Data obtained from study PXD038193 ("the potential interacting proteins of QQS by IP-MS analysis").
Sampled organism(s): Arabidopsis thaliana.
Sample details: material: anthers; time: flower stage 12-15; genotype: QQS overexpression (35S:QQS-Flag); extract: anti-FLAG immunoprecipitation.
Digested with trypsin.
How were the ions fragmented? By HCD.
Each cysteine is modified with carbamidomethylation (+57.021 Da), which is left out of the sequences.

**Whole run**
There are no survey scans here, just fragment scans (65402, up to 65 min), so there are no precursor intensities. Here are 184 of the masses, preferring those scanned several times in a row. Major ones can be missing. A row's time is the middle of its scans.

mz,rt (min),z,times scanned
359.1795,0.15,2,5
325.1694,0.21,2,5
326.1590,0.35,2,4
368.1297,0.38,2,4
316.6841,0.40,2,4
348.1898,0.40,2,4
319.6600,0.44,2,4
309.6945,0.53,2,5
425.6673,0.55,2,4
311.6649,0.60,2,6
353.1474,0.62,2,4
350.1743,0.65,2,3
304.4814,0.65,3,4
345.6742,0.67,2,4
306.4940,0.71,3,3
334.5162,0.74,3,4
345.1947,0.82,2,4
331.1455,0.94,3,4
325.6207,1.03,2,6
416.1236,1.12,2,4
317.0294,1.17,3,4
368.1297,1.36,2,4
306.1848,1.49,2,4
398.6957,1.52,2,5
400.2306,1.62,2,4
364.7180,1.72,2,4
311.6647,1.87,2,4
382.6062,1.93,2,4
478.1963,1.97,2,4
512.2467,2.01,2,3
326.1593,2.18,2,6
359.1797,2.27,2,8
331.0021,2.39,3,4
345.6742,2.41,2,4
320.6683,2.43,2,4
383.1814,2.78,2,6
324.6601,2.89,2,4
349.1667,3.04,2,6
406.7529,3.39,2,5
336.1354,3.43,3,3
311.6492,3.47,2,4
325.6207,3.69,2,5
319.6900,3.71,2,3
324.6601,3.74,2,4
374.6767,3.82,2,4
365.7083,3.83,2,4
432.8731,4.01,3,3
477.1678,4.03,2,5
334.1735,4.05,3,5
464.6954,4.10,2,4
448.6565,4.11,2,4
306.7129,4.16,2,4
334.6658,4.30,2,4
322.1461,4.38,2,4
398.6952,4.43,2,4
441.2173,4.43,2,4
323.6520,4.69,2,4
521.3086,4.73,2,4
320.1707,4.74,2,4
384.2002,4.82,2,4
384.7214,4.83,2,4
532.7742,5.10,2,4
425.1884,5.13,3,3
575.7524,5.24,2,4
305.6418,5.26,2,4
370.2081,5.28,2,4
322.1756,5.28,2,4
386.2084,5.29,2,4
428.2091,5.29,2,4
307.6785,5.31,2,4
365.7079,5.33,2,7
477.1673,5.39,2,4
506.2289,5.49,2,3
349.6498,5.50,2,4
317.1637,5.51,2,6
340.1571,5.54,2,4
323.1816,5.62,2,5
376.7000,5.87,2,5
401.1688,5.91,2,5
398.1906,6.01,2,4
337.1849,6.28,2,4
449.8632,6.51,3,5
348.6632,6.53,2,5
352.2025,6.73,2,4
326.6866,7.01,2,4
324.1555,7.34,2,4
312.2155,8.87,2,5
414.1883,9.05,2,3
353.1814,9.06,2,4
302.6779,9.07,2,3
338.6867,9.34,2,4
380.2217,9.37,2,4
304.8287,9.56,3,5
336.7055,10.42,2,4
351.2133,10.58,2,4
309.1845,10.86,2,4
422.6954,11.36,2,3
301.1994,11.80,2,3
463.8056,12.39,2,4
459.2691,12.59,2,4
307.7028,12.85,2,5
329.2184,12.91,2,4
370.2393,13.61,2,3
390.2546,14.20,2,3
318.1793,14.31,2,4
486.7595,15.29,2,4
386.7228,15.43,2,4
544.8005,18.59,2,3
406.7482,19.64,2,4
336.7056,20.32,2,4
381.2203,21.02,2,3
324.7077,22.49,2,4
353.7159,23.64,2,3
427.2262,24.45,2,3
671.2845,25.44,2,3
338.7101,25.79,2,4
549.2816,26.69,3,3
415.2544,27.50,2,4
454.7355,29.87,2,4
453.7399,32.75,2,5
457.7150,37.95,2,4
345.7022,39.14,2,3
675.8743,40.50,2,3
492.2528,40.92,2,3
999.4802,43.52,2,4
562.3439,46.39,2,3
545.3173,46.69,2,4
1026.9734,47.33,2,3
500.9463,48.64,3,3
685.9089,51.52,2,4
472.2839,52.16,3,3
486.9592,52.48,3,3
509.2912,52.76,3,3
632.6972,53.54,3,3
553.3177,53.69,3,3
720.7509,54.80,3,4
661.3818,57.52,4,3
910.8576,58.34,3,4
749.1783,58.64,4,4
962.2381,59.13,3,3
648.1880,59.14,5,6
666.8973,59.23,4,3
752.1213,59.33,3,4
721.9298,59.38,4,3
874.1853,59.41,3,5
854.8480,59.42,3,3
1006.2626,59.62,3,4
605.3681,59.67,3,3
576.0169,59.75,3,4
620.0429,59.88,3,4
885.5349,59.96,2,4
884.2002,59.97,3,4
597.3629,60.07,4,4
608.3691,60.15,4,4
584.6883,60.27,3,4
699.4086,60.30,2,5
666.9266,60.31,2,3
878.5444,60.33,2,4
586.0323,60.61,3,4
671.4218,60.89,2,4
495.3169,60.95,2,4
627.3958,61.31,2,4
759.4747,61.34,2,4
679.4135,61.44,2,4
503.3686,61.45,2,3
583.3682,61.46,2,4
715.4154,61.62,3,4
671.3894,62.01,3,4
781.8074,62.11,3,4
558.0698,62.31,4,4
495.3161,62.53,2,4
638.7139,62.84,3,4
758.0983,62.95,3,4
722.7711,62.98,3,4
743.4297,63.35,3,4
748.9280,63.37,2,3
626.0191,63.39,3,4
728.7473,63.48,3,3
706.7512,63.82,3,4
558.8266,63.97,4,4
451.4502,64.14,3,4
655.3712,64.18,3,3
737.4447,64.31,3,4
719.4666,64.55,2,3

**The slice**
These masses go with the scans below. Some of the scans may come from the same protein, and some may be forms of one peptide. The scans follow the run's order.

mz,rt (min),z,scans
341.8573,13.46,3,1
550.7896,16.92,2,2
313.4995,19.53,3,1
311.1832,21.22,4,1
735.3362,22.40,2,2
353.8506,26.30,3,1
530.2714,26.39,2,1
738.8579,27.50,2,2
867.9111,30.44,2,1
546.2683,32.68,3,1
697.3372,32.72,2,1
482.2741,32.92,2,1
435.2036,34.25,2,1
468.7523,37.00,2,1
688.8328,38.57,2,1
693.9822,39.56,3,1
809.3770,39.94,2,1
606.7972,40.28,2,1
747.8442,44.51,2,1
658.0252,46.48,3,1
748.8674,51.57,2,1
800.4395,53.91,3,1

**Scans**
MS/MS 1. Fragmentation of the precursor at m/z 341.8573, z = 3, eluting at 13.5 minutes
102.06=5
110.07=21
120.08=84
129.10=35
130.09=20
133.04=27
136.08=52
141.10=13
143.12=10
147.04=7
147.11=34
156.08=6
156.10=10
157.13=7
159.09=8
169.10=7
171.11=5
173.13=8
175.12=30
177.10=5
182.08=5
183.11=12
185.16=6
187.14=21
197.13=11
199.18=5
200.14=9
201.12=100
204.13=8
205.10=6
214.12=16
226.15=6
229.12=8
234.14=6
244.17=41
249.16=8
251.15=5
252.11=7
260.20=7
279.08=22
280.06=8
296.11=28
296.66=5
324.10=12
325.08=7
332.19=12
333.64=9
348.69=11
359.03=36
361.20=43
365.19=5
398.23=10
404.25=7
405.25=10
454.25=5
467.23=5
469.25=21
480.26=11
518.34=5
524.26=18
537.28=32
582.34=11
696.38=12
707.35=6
Peptide matches:
1) DIVNIHNAK, 0.99
Peak identities: 147.11 y1+, 332.19 y3+, 469.25 y4+, 582.34 y5+, 696.38 y6+, 348.69 y6++, 398.23 y7++, 229.12 b2+, 129.10 y1-H2O+, 130.09 y1-NH3+, 200.14 y2-H2O+, 201.12 a2+, 365.19 int NIH, 110.07 H immonium

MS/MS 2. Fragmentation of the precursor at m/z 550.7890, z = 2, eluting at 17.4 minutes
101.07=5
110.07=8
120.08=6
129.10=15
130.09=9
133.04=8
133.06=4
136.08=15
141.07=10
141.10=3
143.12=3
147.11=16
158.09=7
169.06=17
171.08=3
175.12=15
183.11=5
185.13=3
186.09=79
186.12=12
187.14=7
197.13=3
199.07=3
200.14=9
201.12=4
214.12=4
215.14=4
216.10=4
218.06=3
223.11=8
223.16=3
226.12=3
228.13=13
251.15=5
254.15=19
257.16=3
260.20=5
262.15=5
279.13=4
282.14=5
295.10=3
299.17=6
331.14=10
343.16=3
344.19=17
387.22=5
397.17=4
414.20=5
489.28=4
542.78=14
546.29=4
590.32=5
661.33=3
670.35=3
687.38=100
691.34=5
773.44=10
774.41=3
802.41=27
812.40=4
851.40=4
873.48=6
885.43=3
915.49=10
Peptide matches:
1) ANIDPTNISR, 0.99
Peak identities: 175.12 y1+, 262.15 y2+, 489.28 y4+, 590.32 y5+, 687.38 y6+, 344.19 y6++, 802.41 y7+, 915.49 y8+, 186.09 b2+, 299.17 b3+, 414.20 b4+, 670.35 y6-NH3+, 169.06 b2-NH3+, 282.14 b3-NH3+, 397.17 b4-NH3+, 158.09 a2+, 183.11 int IS-H2O, 200.14 int NI-CO, 201.12 int IS, 216.10 int TN, 228.13 int NI, 343.16 int NID

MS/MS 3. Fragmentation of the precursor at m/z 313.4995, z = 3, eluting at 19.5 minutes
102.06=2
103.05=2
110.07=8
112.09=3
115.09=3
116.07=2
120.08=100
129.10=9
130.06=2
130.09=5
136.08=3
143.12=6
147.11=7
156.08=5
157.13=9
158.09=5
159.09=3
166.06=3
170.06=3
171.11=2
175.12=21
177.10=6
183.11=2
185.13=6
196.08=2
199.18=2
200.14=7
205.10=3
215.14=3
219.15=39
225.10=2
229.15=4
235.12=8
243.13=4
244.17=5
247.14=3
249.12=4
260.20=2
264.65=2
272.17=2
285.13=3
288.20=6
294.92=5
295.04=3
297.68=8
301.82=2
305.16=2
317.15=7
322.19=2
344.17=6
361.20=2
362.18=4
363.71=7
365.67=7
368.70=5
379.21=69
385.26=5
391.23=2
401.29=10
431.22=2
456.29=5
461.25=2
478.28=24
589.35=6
Peptide matches:
1) DPHGFRPL, 0.50
Peak identities: 229.15 y2+, 385.26 y3+, 589.35 y5+, 363.71 y6++, 361.20 int GFR, 110.07 H immonium, 112.09 R-NH3 immonium, 120.08 F immonium

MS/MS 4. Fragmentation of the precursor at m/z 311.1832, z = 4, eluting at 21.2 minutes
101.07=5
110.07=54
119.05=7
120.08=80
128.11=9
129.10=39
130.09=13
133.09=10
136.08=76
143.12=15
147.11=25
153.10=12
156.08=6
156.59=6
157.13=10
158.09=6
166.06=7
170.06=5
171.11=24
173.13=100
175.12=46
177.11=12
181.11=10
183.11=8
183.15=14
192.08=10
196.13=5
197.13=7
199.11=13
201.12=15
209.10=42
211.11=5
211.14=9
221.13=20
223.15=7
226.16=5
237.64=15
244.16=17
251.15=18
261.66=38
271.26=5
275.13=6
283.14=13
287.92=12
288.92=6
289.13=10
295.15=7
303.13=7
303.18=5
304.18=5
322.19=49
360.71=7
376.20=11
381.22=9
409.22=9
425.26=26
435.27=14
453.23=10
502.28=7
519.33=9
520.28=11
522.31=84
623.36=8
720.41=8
Peptide matches:
1) SLAHLPTPIHR, 0.99
Peak identities: 175.12 y1+, 156.59 y2++, 425.26 y3+, 623.36 y5+, 201.12 b2+, 409.22 b4+, 522.31 b5+, 261.66 b5++, 720.41 b7+, 360.71 b7++, 158.09 y1-NH3+, 295.15 y2-NH3+, 303.18 y5-H2O++, 183.11 b2-H2O+, 173.13 a2+, 244.16 a3+, 381.22 a4+, 322.19 int LAH, 435.27 int LAHL, 110.07 H immonium

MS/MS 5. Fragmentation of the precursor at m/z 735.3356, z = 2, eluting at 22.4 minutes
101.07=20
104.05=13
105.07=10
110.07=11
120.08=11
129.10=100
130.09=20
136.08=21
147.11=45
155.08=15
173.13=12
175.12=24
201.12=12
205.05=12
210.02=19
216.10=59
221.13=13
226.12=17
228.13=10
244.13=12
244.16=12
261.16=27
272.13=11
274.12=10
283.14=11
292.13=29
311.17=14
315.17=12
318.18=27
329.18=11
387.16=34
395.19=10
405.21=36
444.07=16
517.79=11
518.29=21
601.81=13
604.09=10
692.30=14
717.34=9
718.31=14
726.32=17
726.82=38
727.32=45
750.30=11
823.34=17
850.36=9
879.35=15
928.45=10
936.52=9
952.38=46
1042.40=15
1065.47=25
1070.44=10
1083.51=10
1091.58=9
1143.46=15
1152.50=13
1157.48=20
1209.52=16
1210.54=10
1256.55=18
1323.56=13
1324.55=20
Peptide matches:
1) RDDFTGMELSGNK, 0.99
Peak identities: 147.11 y1+, 261.16 y2+, 318.18 y3+, 405.21 y4+, 518.29 y5+, 1083.51 y10+, 272.13 b2+, 387.16 b3+, 692.30 b6+, 823.34 b7+, 952.38 b8+, 1065.47 b9+, 1152.50 b10+, 1209.52 b11+, 1323.56 b12+, 129.10 y1-H2O+, 130.09 y1-NH3+, 244.13 y2-NH3+, 315.17 y6-H2O++, 726.32 precursor-H2O++, 726.82 precursor-NH3++, 104.05 M immonium, 120.08 F immonium, 727.32 precursor-NH3++ M+1

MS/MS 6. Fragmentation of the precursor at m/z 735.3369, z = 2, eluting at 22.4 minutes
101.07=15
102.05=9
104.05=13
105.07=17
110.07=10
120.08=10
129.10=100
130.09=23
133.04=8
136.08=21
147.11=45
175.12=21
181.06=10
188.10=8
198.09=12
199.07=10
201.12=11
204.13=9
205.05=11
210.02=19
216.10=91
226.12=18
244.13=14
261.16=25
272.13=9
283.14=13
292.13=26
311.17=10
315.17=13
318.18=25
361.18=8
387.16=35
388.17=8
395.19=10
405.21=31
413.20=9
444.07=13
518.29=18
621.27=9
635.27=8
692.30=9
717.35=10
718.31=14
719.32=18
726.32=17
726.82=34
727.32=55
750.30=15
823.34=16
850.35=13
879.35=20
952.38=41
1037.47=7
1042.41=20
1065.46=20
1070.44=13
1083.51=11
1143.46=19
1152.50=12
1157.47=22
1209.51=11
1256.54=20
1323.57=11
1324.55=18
The same precursor as scan 5 and at about the same time. Shared peaks include that scan's b11+, b12+, y1+, y2+, y3+, y4+, y5+ and y10+.
Peptide matches:
1) RDDFTGMELSGNK, 0.99
Peak identities: 147.11 y1+, 261.16 y2+, 318.18 y3+, 405.21 y4+, 518.29 y5+, 1083.51 y10+, 272.13 b2+, 387.16 b3+, 635.27 b5+, 692.30 b6+, 823.34 b7+, 952.38 b8+, 1065.46 b9+, 1152.50 b10+, 1209.51 b11+, 1323.57 b12+, 129.10 y1-H2O+, 130.09 y1-NH3+, 244.13 y2-NH3+, 315.17 y6-H2O++, 1037.47 a9+, 726.32 precursor-H2O++, 726.82 precursor-NH3++, 102.05 E immonium, 104.05 M immonium, 120.08 F immonium

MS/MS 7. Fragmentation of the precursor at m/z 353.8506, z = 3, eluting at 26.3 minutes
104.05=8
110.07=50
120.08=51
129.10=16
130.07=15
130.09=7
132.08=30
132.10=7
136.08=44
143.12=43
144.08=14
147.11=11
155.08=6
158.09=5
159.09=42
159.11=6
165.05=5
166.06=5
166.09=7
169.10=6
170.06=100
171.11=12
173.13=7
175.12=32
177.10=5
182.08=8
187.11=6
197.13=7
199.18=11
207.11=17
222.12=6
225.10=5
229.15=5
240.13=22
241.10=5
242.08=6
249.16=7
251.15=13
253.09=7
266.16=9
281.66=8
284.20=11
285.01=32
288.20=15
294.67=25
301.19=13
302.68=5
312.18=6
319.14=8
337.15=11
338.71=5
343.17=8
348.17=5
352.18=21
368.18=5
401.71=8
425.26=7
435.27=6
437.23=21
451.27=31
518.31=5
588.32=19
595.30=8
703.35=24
Peptide matches:
1) WAVDHYIR, 0.99
Peak identities: 175.12 y1+, 288.20 y2+, 451.27 y3+, 588.32 y4+, 294.67 y4++, 703.35 y5+, 352.18 y5++, 401.71 y6++, 437.23 y7++, 158.09 y1-NH3+, 343.17 y5-H2O++, 348.17 precursor-NH3+++, 110.07 H immonium, 136.08 Y immonium, 159.09 W immonium

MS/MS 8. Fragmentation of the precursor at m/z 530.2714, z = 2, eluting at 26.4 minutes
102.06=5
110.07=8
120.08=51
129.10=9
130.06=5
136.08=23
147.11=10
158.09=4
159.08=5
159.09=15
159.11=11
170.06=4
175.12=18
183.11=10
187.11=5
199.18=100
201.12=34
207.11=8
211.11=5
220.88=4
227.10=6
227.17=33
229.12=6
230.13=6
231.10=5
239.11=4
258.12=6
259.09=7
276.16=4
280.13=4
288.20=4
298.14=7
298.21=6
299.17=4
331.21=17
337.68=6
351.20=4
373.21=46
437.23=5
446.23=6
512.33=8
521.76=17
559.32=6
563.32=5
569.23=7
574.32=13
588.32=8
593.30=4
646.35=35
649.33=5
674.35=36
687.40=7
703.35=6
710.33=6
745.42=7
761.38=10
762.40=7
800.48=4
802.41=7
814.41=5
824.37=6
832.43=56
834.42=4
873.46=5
Same neutral mass as scan 7, in a different charge state and at about the same time. Shared peaks include scan 7's y1+, y2+, y4+, y5+ and y7++.
Peptide matches:
1) WAVDHYIR, 0.90
Peak identities: 175.12 y1+, 288.20 y2+, 588.32 y4+, 703.35 y5+, 802.41 y6+, 873.46 y7+, 437.23 y7++, 258.12 b2+, 158.09 y1-NH3+, 230.13 a2+, 521.76 precursor-NH3++, 110.07 H immonium, 136.08 Y immonium, 159.09 W immonium

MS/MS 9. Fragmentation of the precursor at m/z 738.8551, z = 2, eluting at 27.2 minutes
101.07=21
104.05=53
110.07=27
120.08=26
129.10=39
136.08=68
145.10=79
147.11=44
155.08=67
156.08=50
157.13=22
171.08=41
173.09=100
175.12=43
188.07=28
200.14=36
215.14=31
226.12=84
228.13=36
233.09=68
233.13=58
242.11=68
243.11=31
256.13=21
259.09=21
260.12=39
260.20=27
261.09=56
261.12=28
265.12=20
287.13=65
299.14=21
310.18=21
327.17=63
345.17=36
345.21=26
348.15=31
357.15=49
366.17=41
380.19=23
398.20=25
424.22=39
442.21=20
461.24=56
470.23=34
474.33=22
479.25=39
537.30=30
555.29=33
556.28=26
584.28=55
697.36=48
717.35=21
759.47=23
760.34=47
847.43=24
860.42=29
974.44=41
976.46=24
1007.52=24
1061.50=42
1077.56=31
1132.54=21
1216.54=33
Peptide matches:
1) ATATASNYLNLNSH, 0.99
Peak identities: 156.08 y1+, 243.11 y2+, 357.15 y3+, 470.23 y4+, 584.28 y5+, 697.36 y6+, 860.42 y7+, 1061.50 y9+, 1132.54 y10+, 173.09 b2+, 345.17 b4+, 155.08 b2-H2O+, 226.12 b3-H2O+, 327.17 b4-H2O+, 398.20 b5-H2O+, 145.10 a2+, 242.11 int TAS-H2O, 260.12 int TAS, 110.07 H immonium, 136.08 Y immonium

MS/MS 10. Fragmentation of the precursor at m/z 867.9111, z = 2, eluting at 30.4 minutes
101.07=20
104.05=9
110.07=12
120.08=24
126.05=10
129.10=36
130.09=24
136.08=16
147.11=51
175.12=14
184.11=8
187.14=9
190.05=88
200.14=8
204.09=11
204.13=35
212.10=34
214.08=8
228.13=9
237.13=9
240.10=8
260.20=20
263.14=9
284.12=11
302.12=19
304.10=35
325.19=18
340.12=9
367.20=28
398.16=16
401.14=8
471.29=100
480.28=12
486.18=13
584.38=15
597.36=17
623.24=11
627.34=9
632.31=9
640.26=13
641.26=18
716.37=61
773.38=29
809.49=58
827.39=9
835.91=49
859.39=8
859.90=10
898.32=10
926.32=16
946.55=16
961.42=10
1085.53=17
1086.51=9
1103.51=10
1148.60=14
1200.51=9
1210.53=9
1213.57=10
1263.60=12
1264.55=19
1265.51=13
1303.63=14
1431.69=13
Peptide matches:
1) [+42.0106]-M[+15.9949]NPADSDHPQLPNIK, 0.99
Peak identities: 147.11 y1+, 260.20 y2+, 471.29 y4+, 584.38 y5+, 809.49 y7+, 946.55 y8+, 1148.60 y10+, 632.31 y11++, 716.37 y13++, 773.38 y14++, 190.05 b1+, 304.10 b2+, 926.32 b8+, 129.10 y1-H2O+, 130.09 y1-NH3+, 240.10 b2-CH4SO+, 835.91 precursor-CH4SO++, 859.39 precursor-NH3++, 184.11 int NP-CO, 200.14 int NI-CO, 212.10 int NP, 228.13 int NI, 325.19 int LPN, 340.12 int SDH, 398.16 int NPAD, 486.18 int PADSD, 623.24 int PADSDH, 101.07 Q immonium, 104.05 M immonium, 110.07 H immonium, 859.90 precursor-NH3++ M+1

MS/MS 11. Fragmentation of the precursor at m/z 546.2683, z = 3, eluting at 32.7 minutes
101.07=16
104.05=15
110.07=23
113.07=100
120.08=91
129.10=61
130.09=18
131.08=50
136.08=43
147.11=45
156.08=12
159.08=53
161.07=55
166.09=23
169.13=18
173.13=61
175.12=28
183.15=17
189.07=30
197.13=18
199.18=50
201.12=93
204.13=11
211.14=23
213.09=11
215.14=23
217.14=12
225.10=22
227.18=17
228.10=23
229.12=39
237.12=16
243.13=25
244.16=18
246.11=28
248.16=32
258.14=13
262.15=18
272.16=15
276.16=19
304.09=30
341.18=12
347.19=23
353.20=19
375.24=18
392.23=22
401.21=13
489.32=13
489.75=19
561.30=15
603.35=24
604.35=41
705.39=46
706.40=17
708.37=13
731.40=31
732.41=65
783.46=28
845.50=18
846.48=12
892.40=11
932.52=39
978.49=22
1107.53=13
Peptide matches:
1) GMDIIETGDPDAFKK, 0.90
Peak identities: 147.11 y1+, 705.39 y6+, 353.20 y6++, 978.49 y9+, 489.75 y9++, 1107.53 y10+, 189.07 b2+, 304.09 b3+, 129.10 y1-H2O+, 130.09 y1-NH3+, 161.07 a2+, 104.05 M immonium, 120.08 F immonium

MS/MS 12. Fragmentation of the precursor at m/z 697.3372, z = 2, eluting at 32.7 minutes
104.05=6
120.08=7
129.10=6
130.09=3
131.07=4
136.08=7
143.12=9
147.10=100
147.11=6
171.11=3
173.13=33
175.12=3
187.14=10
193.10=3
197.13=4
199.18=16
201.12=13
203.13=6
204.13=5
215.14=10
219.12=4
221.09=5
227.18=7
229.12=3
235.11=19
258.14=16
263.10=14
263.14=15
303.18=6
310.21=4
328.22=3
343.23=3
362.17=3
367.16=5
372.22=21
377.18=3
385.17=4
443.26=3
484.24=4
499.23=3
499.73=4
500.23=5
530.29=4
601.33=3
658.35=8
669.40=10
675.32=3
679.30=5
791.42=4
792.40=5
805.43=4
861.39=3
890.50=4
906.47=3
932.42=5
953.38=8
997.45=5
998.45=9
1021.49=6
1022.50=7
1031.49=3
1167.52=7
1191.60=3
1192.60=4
Peptide matches:
1) TLM[+15.9949]VAADWADQR isolated at M+1, 0.85
Peak identities: 175.12 y1+, 303.18 y2+, 675.32 y5+, 861.39 y7+, 932.42 y8+, 1031.49 y9+, 215.14 b2+, 362.17 b3+, 197.13 b2-H2O+, 187.14 a2+, 104.05 M immonium

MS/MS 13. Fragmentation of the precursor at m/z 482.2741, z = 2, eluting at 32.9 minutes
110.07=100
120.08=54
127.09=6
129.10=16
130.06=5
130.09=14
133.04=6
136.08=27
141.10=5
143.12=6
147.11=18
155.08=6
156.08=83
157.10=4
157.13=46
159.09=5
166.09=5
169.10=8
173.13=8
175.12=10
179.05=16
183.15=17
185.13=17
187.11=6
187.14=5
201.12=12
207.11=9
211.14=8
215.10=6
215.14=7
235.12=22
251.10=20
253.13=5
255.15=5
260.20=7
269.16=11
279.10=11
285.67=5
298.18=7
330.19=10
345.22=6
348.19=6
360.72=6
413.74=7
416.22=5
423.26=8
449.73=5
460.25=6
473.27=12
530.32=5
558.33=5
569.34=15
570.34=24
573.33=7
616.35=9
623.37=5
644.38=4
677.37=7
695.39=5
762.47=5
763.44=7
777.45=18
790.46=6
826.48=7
Peptide matches:
1) HPISIFLH, 0.98
Peak identities: 156.08 y1+, 269.16 y2+, 416.22 y3+, 616.35 y5+, 826.48 y7+, 413.74 y7++, 235.12 b2+, 695.39 b6+, 348.19 b6++, 330.19 b3-H2O+, 677.37 b6-H2O+, 790.46 b7-H2O+, 473.27 precursor-H2O++, 173.13 int IS-CO, 183.15 int PI-CO, 201.12 int IS, 211.14 int PI, 298.18 int PIS, 558.33 int PISIF, 110.07 H immonium, 120.08 F immonium

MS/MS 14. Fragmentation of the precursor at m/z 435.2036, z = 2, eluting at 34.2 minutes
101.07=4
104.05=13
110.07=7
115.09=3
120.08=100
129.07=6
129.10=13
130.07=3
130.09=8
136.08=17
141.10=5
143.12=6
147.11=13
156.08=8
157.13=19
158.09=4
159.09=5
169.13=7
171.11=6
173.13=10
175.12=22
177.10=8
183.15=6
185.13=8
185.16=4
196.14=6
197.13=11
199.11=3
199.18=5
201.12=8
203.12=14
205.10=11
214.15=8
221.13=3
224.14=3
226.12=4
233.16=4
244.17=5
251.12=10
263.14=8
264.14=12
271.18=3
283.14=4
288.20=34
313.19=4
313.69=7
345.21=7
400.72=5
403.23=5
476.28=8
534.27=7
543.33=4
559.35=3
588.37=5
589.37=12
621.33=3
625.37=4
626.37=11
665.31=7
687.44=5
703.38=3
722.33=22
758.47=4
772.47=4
Peptide matches:
1) FGMMDLR, 0.99
Peak identities: 175.12 y1+, 288.20 y2+, 403.23 y3+, 534.27 y4+, 665.31 y5+, 722.33 y6+, 205.10 b2+, 158.09 y1-NH3+, 271.18 y2-NH3+, 177.10 a2+, 104.05 M immonium, 120.08 F immonium

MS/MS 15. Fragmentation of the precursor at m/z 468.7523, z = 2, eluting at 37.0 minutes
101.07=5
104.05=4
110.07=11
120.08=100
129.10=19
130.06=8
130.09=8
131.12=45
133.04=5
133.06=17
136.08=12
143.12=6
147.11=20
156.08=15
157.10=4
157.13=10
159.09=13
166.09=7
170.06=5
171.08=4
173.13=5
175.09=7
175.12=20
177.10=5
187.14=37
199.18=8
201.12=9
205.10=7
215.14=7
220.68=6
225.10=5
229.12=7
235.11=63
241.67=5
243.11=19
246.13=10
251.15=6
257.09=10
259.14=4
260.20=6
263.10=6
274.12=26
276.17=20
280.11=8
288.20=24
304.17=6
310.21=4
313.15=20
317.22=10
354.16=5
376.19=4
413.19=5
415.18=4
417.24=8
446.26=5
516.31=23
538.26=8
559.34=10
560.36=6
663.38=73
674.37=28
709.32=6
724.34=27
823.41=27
Peptide matches:
1) LCFVELR, 0.99
Peak identities: 175.12 y1+, 288.20 y2+, 417.24 y3+, 516.31 y4+, 663.38 y5+, 823.41 y6+, 274.12 b2+, 246.13 a2+, 376.19 int FVE, 120.08 F immonium, 133.04 C(cam) immonium
Likely interfering peptide: DFDLEGLK, 2+, precursor 468.74. Ions: 147.11 y1+, 260.20 y2+, 263.10 b2+, 317.22 y3+, 446.26 y4+, 559.34 y5+, 674.37 y6+

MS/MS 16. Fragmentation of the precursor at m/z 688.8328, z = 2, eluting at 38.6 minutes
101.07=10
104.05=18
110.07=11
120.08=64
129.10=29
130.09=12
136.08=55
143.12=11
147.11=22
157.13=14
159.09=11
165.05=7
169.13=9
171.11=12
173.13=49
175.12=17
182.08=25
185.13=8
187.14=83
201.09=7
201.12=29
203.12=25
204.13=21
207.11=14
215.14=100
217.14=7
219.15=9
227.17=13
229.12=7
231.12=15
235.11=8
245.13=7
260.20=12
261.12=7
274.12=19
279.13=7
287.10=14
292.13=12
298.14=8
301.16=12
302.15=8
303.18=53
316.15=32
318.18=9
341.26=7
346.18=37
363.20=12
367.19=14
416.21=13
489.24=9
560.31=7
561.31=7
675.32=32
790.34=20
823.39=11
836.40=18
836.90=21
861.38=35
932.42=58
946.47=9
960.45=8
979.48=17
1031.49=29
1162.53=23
Peptide matches:
1) TLMVAADWADQR, 0.99
Peak identities: 175.12 y1+, 303.18 y2+, 489.24 y4+, 675.32 y5+, 790.34 y6+, 861.38 y7+, 932.42 y8+, 1031.49 y9+, 1162.53 y10+, 215.14 b2+, 346.18 b3+, 187.14 a2+, 318.18 a3+, 143.12 int VA-CO, 171.11 int VA, 203.12 int MV-CO, 217.14 int LM-CO, 231.12 int MV, 245.13 int LM, 302.15 int MVA, 101.07 Q immonium, 104.05 M immonium, 159.09 W immonium

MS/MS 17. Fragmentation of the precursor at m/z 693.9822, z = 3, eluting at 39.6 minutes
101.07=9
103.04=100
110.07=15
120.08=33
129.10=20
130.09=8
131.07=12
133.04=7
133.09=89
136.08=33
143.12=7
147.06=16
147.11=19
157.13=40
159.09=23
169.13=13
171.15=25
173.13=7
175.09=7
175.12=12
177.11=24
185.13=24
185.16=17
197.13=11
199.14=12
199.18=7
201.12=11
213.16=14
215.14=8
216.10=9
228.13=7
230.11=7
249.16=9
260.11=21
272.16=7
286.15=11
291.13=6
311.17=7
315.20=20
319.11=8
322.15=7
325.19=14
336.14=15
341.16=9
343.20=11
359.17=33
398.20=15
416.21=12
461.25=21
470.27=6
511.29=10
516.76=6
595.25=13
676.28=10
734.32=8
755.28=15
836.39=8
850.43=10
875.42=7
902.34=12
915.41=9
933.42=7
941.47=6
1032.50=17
Peptide matches:
1) ALLEWHNVSQFCGSCGSK, 0.90
Peak identities: 147.11 y1+, 595.25 y6+, 755.28 y7+, 902.34 y8+, 185.13 b2+, 129.10 y1-H2O+, 130.09 y1-NH3+, 157.13 a2+, 101.07 Q immonium, 110.07 H immonium, 120.08 F immonium, 133.04 C(cam) immonium, 159.09 W immonium

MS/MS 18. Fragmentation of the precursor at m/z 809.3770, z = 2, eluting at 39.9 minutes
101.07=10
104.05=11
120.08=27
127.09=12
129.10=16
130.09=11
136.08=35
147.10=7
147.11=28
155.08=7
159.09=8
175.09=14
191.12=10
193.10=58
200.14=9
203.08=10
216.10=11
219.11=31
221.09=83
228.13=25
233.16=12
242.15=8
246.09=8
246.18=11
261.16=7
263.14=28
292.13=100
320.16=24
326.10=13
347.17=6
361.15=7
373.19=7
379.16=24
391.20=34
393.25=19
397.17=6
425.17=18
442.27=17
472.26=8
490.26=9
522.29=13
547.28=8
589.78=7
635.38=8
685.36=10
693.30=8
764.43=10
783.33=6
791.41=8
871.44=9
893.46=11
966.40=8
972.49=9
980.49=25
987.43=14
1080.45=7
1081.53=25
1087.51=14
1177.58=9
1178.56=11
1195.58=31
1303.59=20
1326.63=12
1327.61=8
Peptide matches:
1) GYAMNTSEELEFVK, 0.99
Peak identities: 147.11 y1+, 246.18 y2+, 393.25 y3+, 522.29 y4+, 635.38 y5+, 764.43 y6+, 893.46 y7+, 980.49 y8+, 1081.53 y9+, 1195.58 y10+, 1326.63 y11+, 221.09 b2+, 292.13 b3+, 129.10 y1-H2O+, 130.09 y1-NH3+, 1177.58 y10-H2O+, 1178.56 y10-NH3+, 589.78 y10-NH3++, 203.08 b2-H2O+, 193.10 a2+, 216.10 int NT, 246.09 int MN, 104.05 M immonium, 120.08 F immonium, 136.08 Y immonium

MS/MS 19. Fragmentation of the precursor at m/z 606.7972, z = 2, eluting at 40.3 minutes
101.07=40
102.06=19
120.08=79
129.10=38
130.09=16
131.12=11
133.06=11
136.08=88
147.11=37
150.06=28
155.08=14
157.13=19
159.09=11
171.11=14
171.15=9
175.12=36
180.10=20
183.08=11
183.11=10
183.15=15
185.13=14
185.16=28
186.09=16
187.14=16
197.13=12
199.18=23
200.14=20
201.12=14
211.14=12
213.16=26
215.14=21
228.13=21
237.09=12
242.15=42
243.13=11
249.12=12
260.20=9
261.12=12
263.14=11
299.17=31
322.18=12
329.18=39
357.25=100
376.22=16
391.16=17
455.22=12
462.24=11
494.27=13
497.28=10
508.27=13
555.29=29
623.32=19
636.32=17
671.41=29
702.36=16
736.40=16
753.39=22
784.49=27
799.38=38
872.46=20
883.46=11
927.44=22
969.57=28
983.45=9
Peptide matches:
1) EAEFLEATFR, 0.95
Peak identities: 175.12 y1+, 322.18 y2+, 494.27 y4+, 623.32 y5+, 736.40 y6+, 883.46 y7+, 183.08 b2-H2O+, 102.06 a1+, 120.08 F immonium
Likely interfering peptide: GDIQYQWFR, 2+, precursor 606.79. Ions: 508.27 y3+, 636.32 y4+, 799.38 y5+, 927.44 y6+

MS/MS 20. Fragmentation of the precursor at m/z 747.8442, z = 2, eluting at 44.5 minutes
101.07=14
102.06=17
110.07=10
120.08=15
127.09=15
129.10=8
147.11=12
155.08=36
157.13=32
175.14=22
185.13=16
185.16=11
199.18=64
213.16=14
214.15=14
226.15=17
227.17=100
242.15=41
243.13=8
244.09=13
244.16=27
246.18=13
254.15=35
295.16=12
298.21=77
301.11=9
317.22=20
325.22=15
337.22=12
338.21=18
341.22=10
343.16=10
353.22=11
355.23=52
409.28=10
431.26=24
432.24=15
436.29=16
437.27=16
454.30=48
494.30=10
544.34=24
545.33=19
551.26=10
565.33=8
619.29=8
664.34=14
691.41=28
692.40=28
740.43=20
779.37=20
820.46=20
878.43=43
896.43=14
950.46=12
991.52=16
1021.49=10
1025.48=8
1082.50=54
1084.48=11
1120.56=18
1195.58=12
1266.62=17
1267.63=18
Peptide matches:
1) VDQMASLMGNWSR, 0.90
Peak identities: 619.29 y5+, 950.46 y8+, 1021.49 y9+, 343.16 b3+, 101.07 Q immonium

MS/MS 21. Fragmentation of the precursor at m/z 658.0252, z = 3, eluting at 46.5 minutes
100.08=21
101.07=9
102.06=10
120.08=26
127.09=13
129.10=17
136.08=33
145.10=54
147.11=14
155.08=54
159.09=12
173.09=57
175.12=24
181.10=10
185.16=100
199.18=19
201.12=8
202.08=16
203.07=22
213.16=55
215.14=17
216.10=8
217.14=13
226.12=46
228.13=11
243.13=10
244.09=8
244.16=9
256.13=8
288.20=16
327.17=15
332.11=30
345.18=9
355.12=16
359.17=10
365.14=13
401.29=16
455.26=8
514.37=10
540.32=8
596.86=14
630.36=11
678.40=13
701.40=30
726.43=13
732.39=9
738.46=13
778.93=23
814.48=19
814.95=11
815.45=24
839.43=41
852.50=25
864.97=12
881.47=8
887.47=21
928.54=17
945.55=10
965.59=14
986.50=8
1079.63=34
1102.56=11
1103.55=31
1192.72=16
Relative to scan 9, this peptide measures about 495.36 Da heavier. Recurring here: that scan's b2+ and b4+. Shifted by that mass: that scan's y2+ to 738.46 (y6+ here), y3+ to 852.50 (y7+ here), y4+ to 965.59 (y8+ here), y5+ to 1079.63 (y9+ here), y6+ to 1192.72 (y10+ here).
Peptide matches:
1) ATATASNYLNLNSHLILR, 0.99
Peak identities: 175.12 y1+, 288.20 y2+, 401.29 y3+, 514.37 y4+, 738.46 y6+, 852.50 y7+, 965.59 y8+, 1079.63 y9+, 540.32 y9++, 1192.72 y10+, 596.86 y10++, 678.40 y11++, 778.93 y13++, 864.97 y15++, 173.09 b2+, 345.18 b4+, 155.08 b2-H2O+, 226.12 b3-H2O+, 327.17 b4-H2O+, 1102.56 b11-H2O+, 145.10 a2+, 202.08 int SN, 228.13 int LN, 365.14 int SNY, 455.26 int LNLN, 136.08 Y immonium

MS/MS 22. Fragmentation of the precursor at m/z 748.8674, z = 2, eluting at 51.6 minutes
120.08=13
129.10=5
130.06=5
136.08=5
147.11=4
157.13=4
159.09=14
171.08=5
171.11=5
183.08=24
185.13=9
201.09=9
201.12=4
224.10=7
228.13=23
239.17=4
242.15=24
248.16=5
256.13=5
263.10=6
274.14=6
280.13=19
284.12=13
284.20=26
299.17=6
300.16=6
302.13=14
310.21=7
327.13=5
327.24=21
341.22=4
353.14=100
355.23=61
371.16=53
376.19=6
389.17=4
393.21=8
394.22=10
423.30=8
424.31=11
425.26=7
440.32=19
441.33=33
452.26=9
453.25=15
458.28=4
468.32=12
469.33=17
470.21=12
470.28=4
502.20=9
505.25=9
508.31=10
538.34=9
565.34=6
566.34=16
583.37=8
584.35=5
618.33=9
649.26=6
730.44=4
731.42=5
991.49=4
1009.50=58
Peptide matches:
1) [+42.0106]-SATSVPSMADFLTK, 0.99
Peak identities: 147.11 y1+, 248.16 y2+, 508.31 y4+, 1009.50 y9+, 505.25 y9++, 201.09 b2+, 302.13 b3+, 389.17 b4+, 129.10 y1-H2O+, 991.49 y9-H2O+, 183.08 b2-H2O+, 284.12 b3-H2O+, 371.16 b4-H2O+, 274.14 a3+, 376.19 int DFL, 502.20 int PSMAD, 649.26 int PSMADF, 120.08 F immonium

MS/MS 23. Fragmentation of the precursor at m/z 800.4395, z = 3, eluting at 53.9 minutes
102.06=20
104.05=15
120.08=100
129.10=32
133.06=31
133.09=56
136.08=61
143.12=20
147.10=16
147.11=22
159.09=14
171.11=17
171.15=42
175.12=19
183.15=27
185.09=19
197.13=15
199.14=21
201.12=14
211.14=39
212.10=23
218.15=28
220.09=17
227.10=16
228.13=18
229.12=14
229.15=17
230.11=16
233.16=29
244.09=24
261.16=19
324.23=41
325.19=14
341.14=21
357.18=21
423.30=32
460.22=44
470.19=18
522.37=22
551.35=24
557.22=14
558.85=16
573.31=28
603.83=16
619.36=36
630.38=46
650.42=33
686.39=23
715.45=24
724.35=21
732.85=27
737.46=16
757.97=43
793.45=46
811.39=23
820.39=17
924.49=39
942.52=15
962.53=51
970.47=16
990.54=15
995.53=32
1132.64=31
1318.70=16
Peptide matches:
1) VVPILVGAVSPENEAMYGELLAK, 0.90
Peak identities: 147.11 y1+, 218.15 y2+, 630.38 y6+, 793.45 y7+, 924.49 y8+, 995.53 y9+, 732.85 y13++, 199.14 b2+, 522.37 b5+, 129.10 y1-H2O+, 201.12 y2-NH3+, 724.35 y13-NH3++, 171.15 a2+, 228.13 int VGA, 324.23 int PIL, 341.14 int PEN, 423.30 int VPIL, 470.19 int PENE, 551.35 int PILVGA, 102.06 E immonium, 104.05 M immonium, 136.08 Y immonium

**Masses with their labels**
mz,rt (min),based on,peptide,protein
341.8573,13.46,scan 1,DIVNIHNAK,DCD
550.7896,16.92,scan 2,ANIDPTNISR,AmmeMemoRadiSam system protein B (Q9SIR5)
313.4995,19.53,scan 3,DPHGFRPL (uncertain),"ASE2, if the peptide is right"
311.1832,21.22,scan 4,SLAHLPTPIHR,DCD
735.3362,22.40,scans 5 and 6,RDDFTGMELSGNK,DCD
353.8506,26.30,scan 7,WAVDHYIR,PHOS32 (or a close relative)
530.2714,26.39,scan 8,WAVDHYIR,PHOS32 (or a close relative)
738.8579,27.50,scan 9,ATATASNYLNLNSH,DCD
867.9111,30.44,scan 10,[+42.0106]-M[+15.9949]NPADSDHPQLPNIK,PHOS32
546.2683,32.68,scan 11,GMDIIETGDPDAFKK,AmmeMemoRadiSam system protein B (Q9SIR5)
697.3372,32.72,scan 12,TLM[+15.9949]VAADWADQR isolated at M+1,NUDT19
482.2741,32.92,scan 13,HPISIFLH,AmmeMemoRadiSam system protein B (Q9SIR5)
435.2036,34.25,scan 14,FGMMDLR,AmmeMemoRadiSam system protein B (Q9SIR5)
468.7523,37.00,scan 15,LCFVELR,NUDT19
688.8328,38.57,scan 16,TLMVAADWADQR,NUDT19
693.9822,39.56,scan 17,ALLEWHNVSQFCGSCGSK,NUDT19
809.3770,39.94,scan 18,GYAMNTSEELEFVK,DCD
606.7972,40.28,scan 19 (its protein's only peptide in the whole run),EAEFLEATFR,AT3G11560 protein (Q8H0W4) (rests on one peptide)
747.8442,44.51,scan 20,VDQMASLMGNWSR,DCD
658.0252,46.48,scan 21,ATATASNYLNLNSHLILR,DCD
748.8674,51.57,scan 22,[+42.0106]-SATSVPSMADFLTK,DCD
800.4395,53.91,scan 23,VVPILVGAVSPENEAMYGELLAK,AmmeMemoRadiSam system protein B (Q9SIR5)

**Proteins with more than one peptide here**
- Scans 1, 4, 5, 6, 9, 18, 20, 21 and 22: 8 peptides of Bifunctional D-cysteine desulfhydrase/1-aminocyclopropane-1-carboxylate deaminase, mitochondrial (DCD, F4HYF3). These scans cover residues 21-34, 55-65, 81-93, 125-142, 295-303, 306-319 and 372-384 of its 401 residues.
- Scans 2, 11, 13, 14 and 23: 5 peptides of AmmeMemoRadiSam system protein B (At2g25280, Q9SIR5). These scans cover residues 62-71, 117-123, 149-171, 216-230 and 243-250 of its 291 residues.
- Scans 7, 8 and 10: 2 peptides of Universal stress protein PHOS32 (PHOS32, Q8VYN9). These scans cover residues 1-15 and 66-73 of its 242 residues. 1 of the peptides could also come from a close relative.
- Scans 12, 15, 16 and 17: 3 peptides of Nudix hydrolase 19, chloroplastic (NUDT19, Q94A82). These scans cover residues 170-188 and 201-218 of its 438 residues.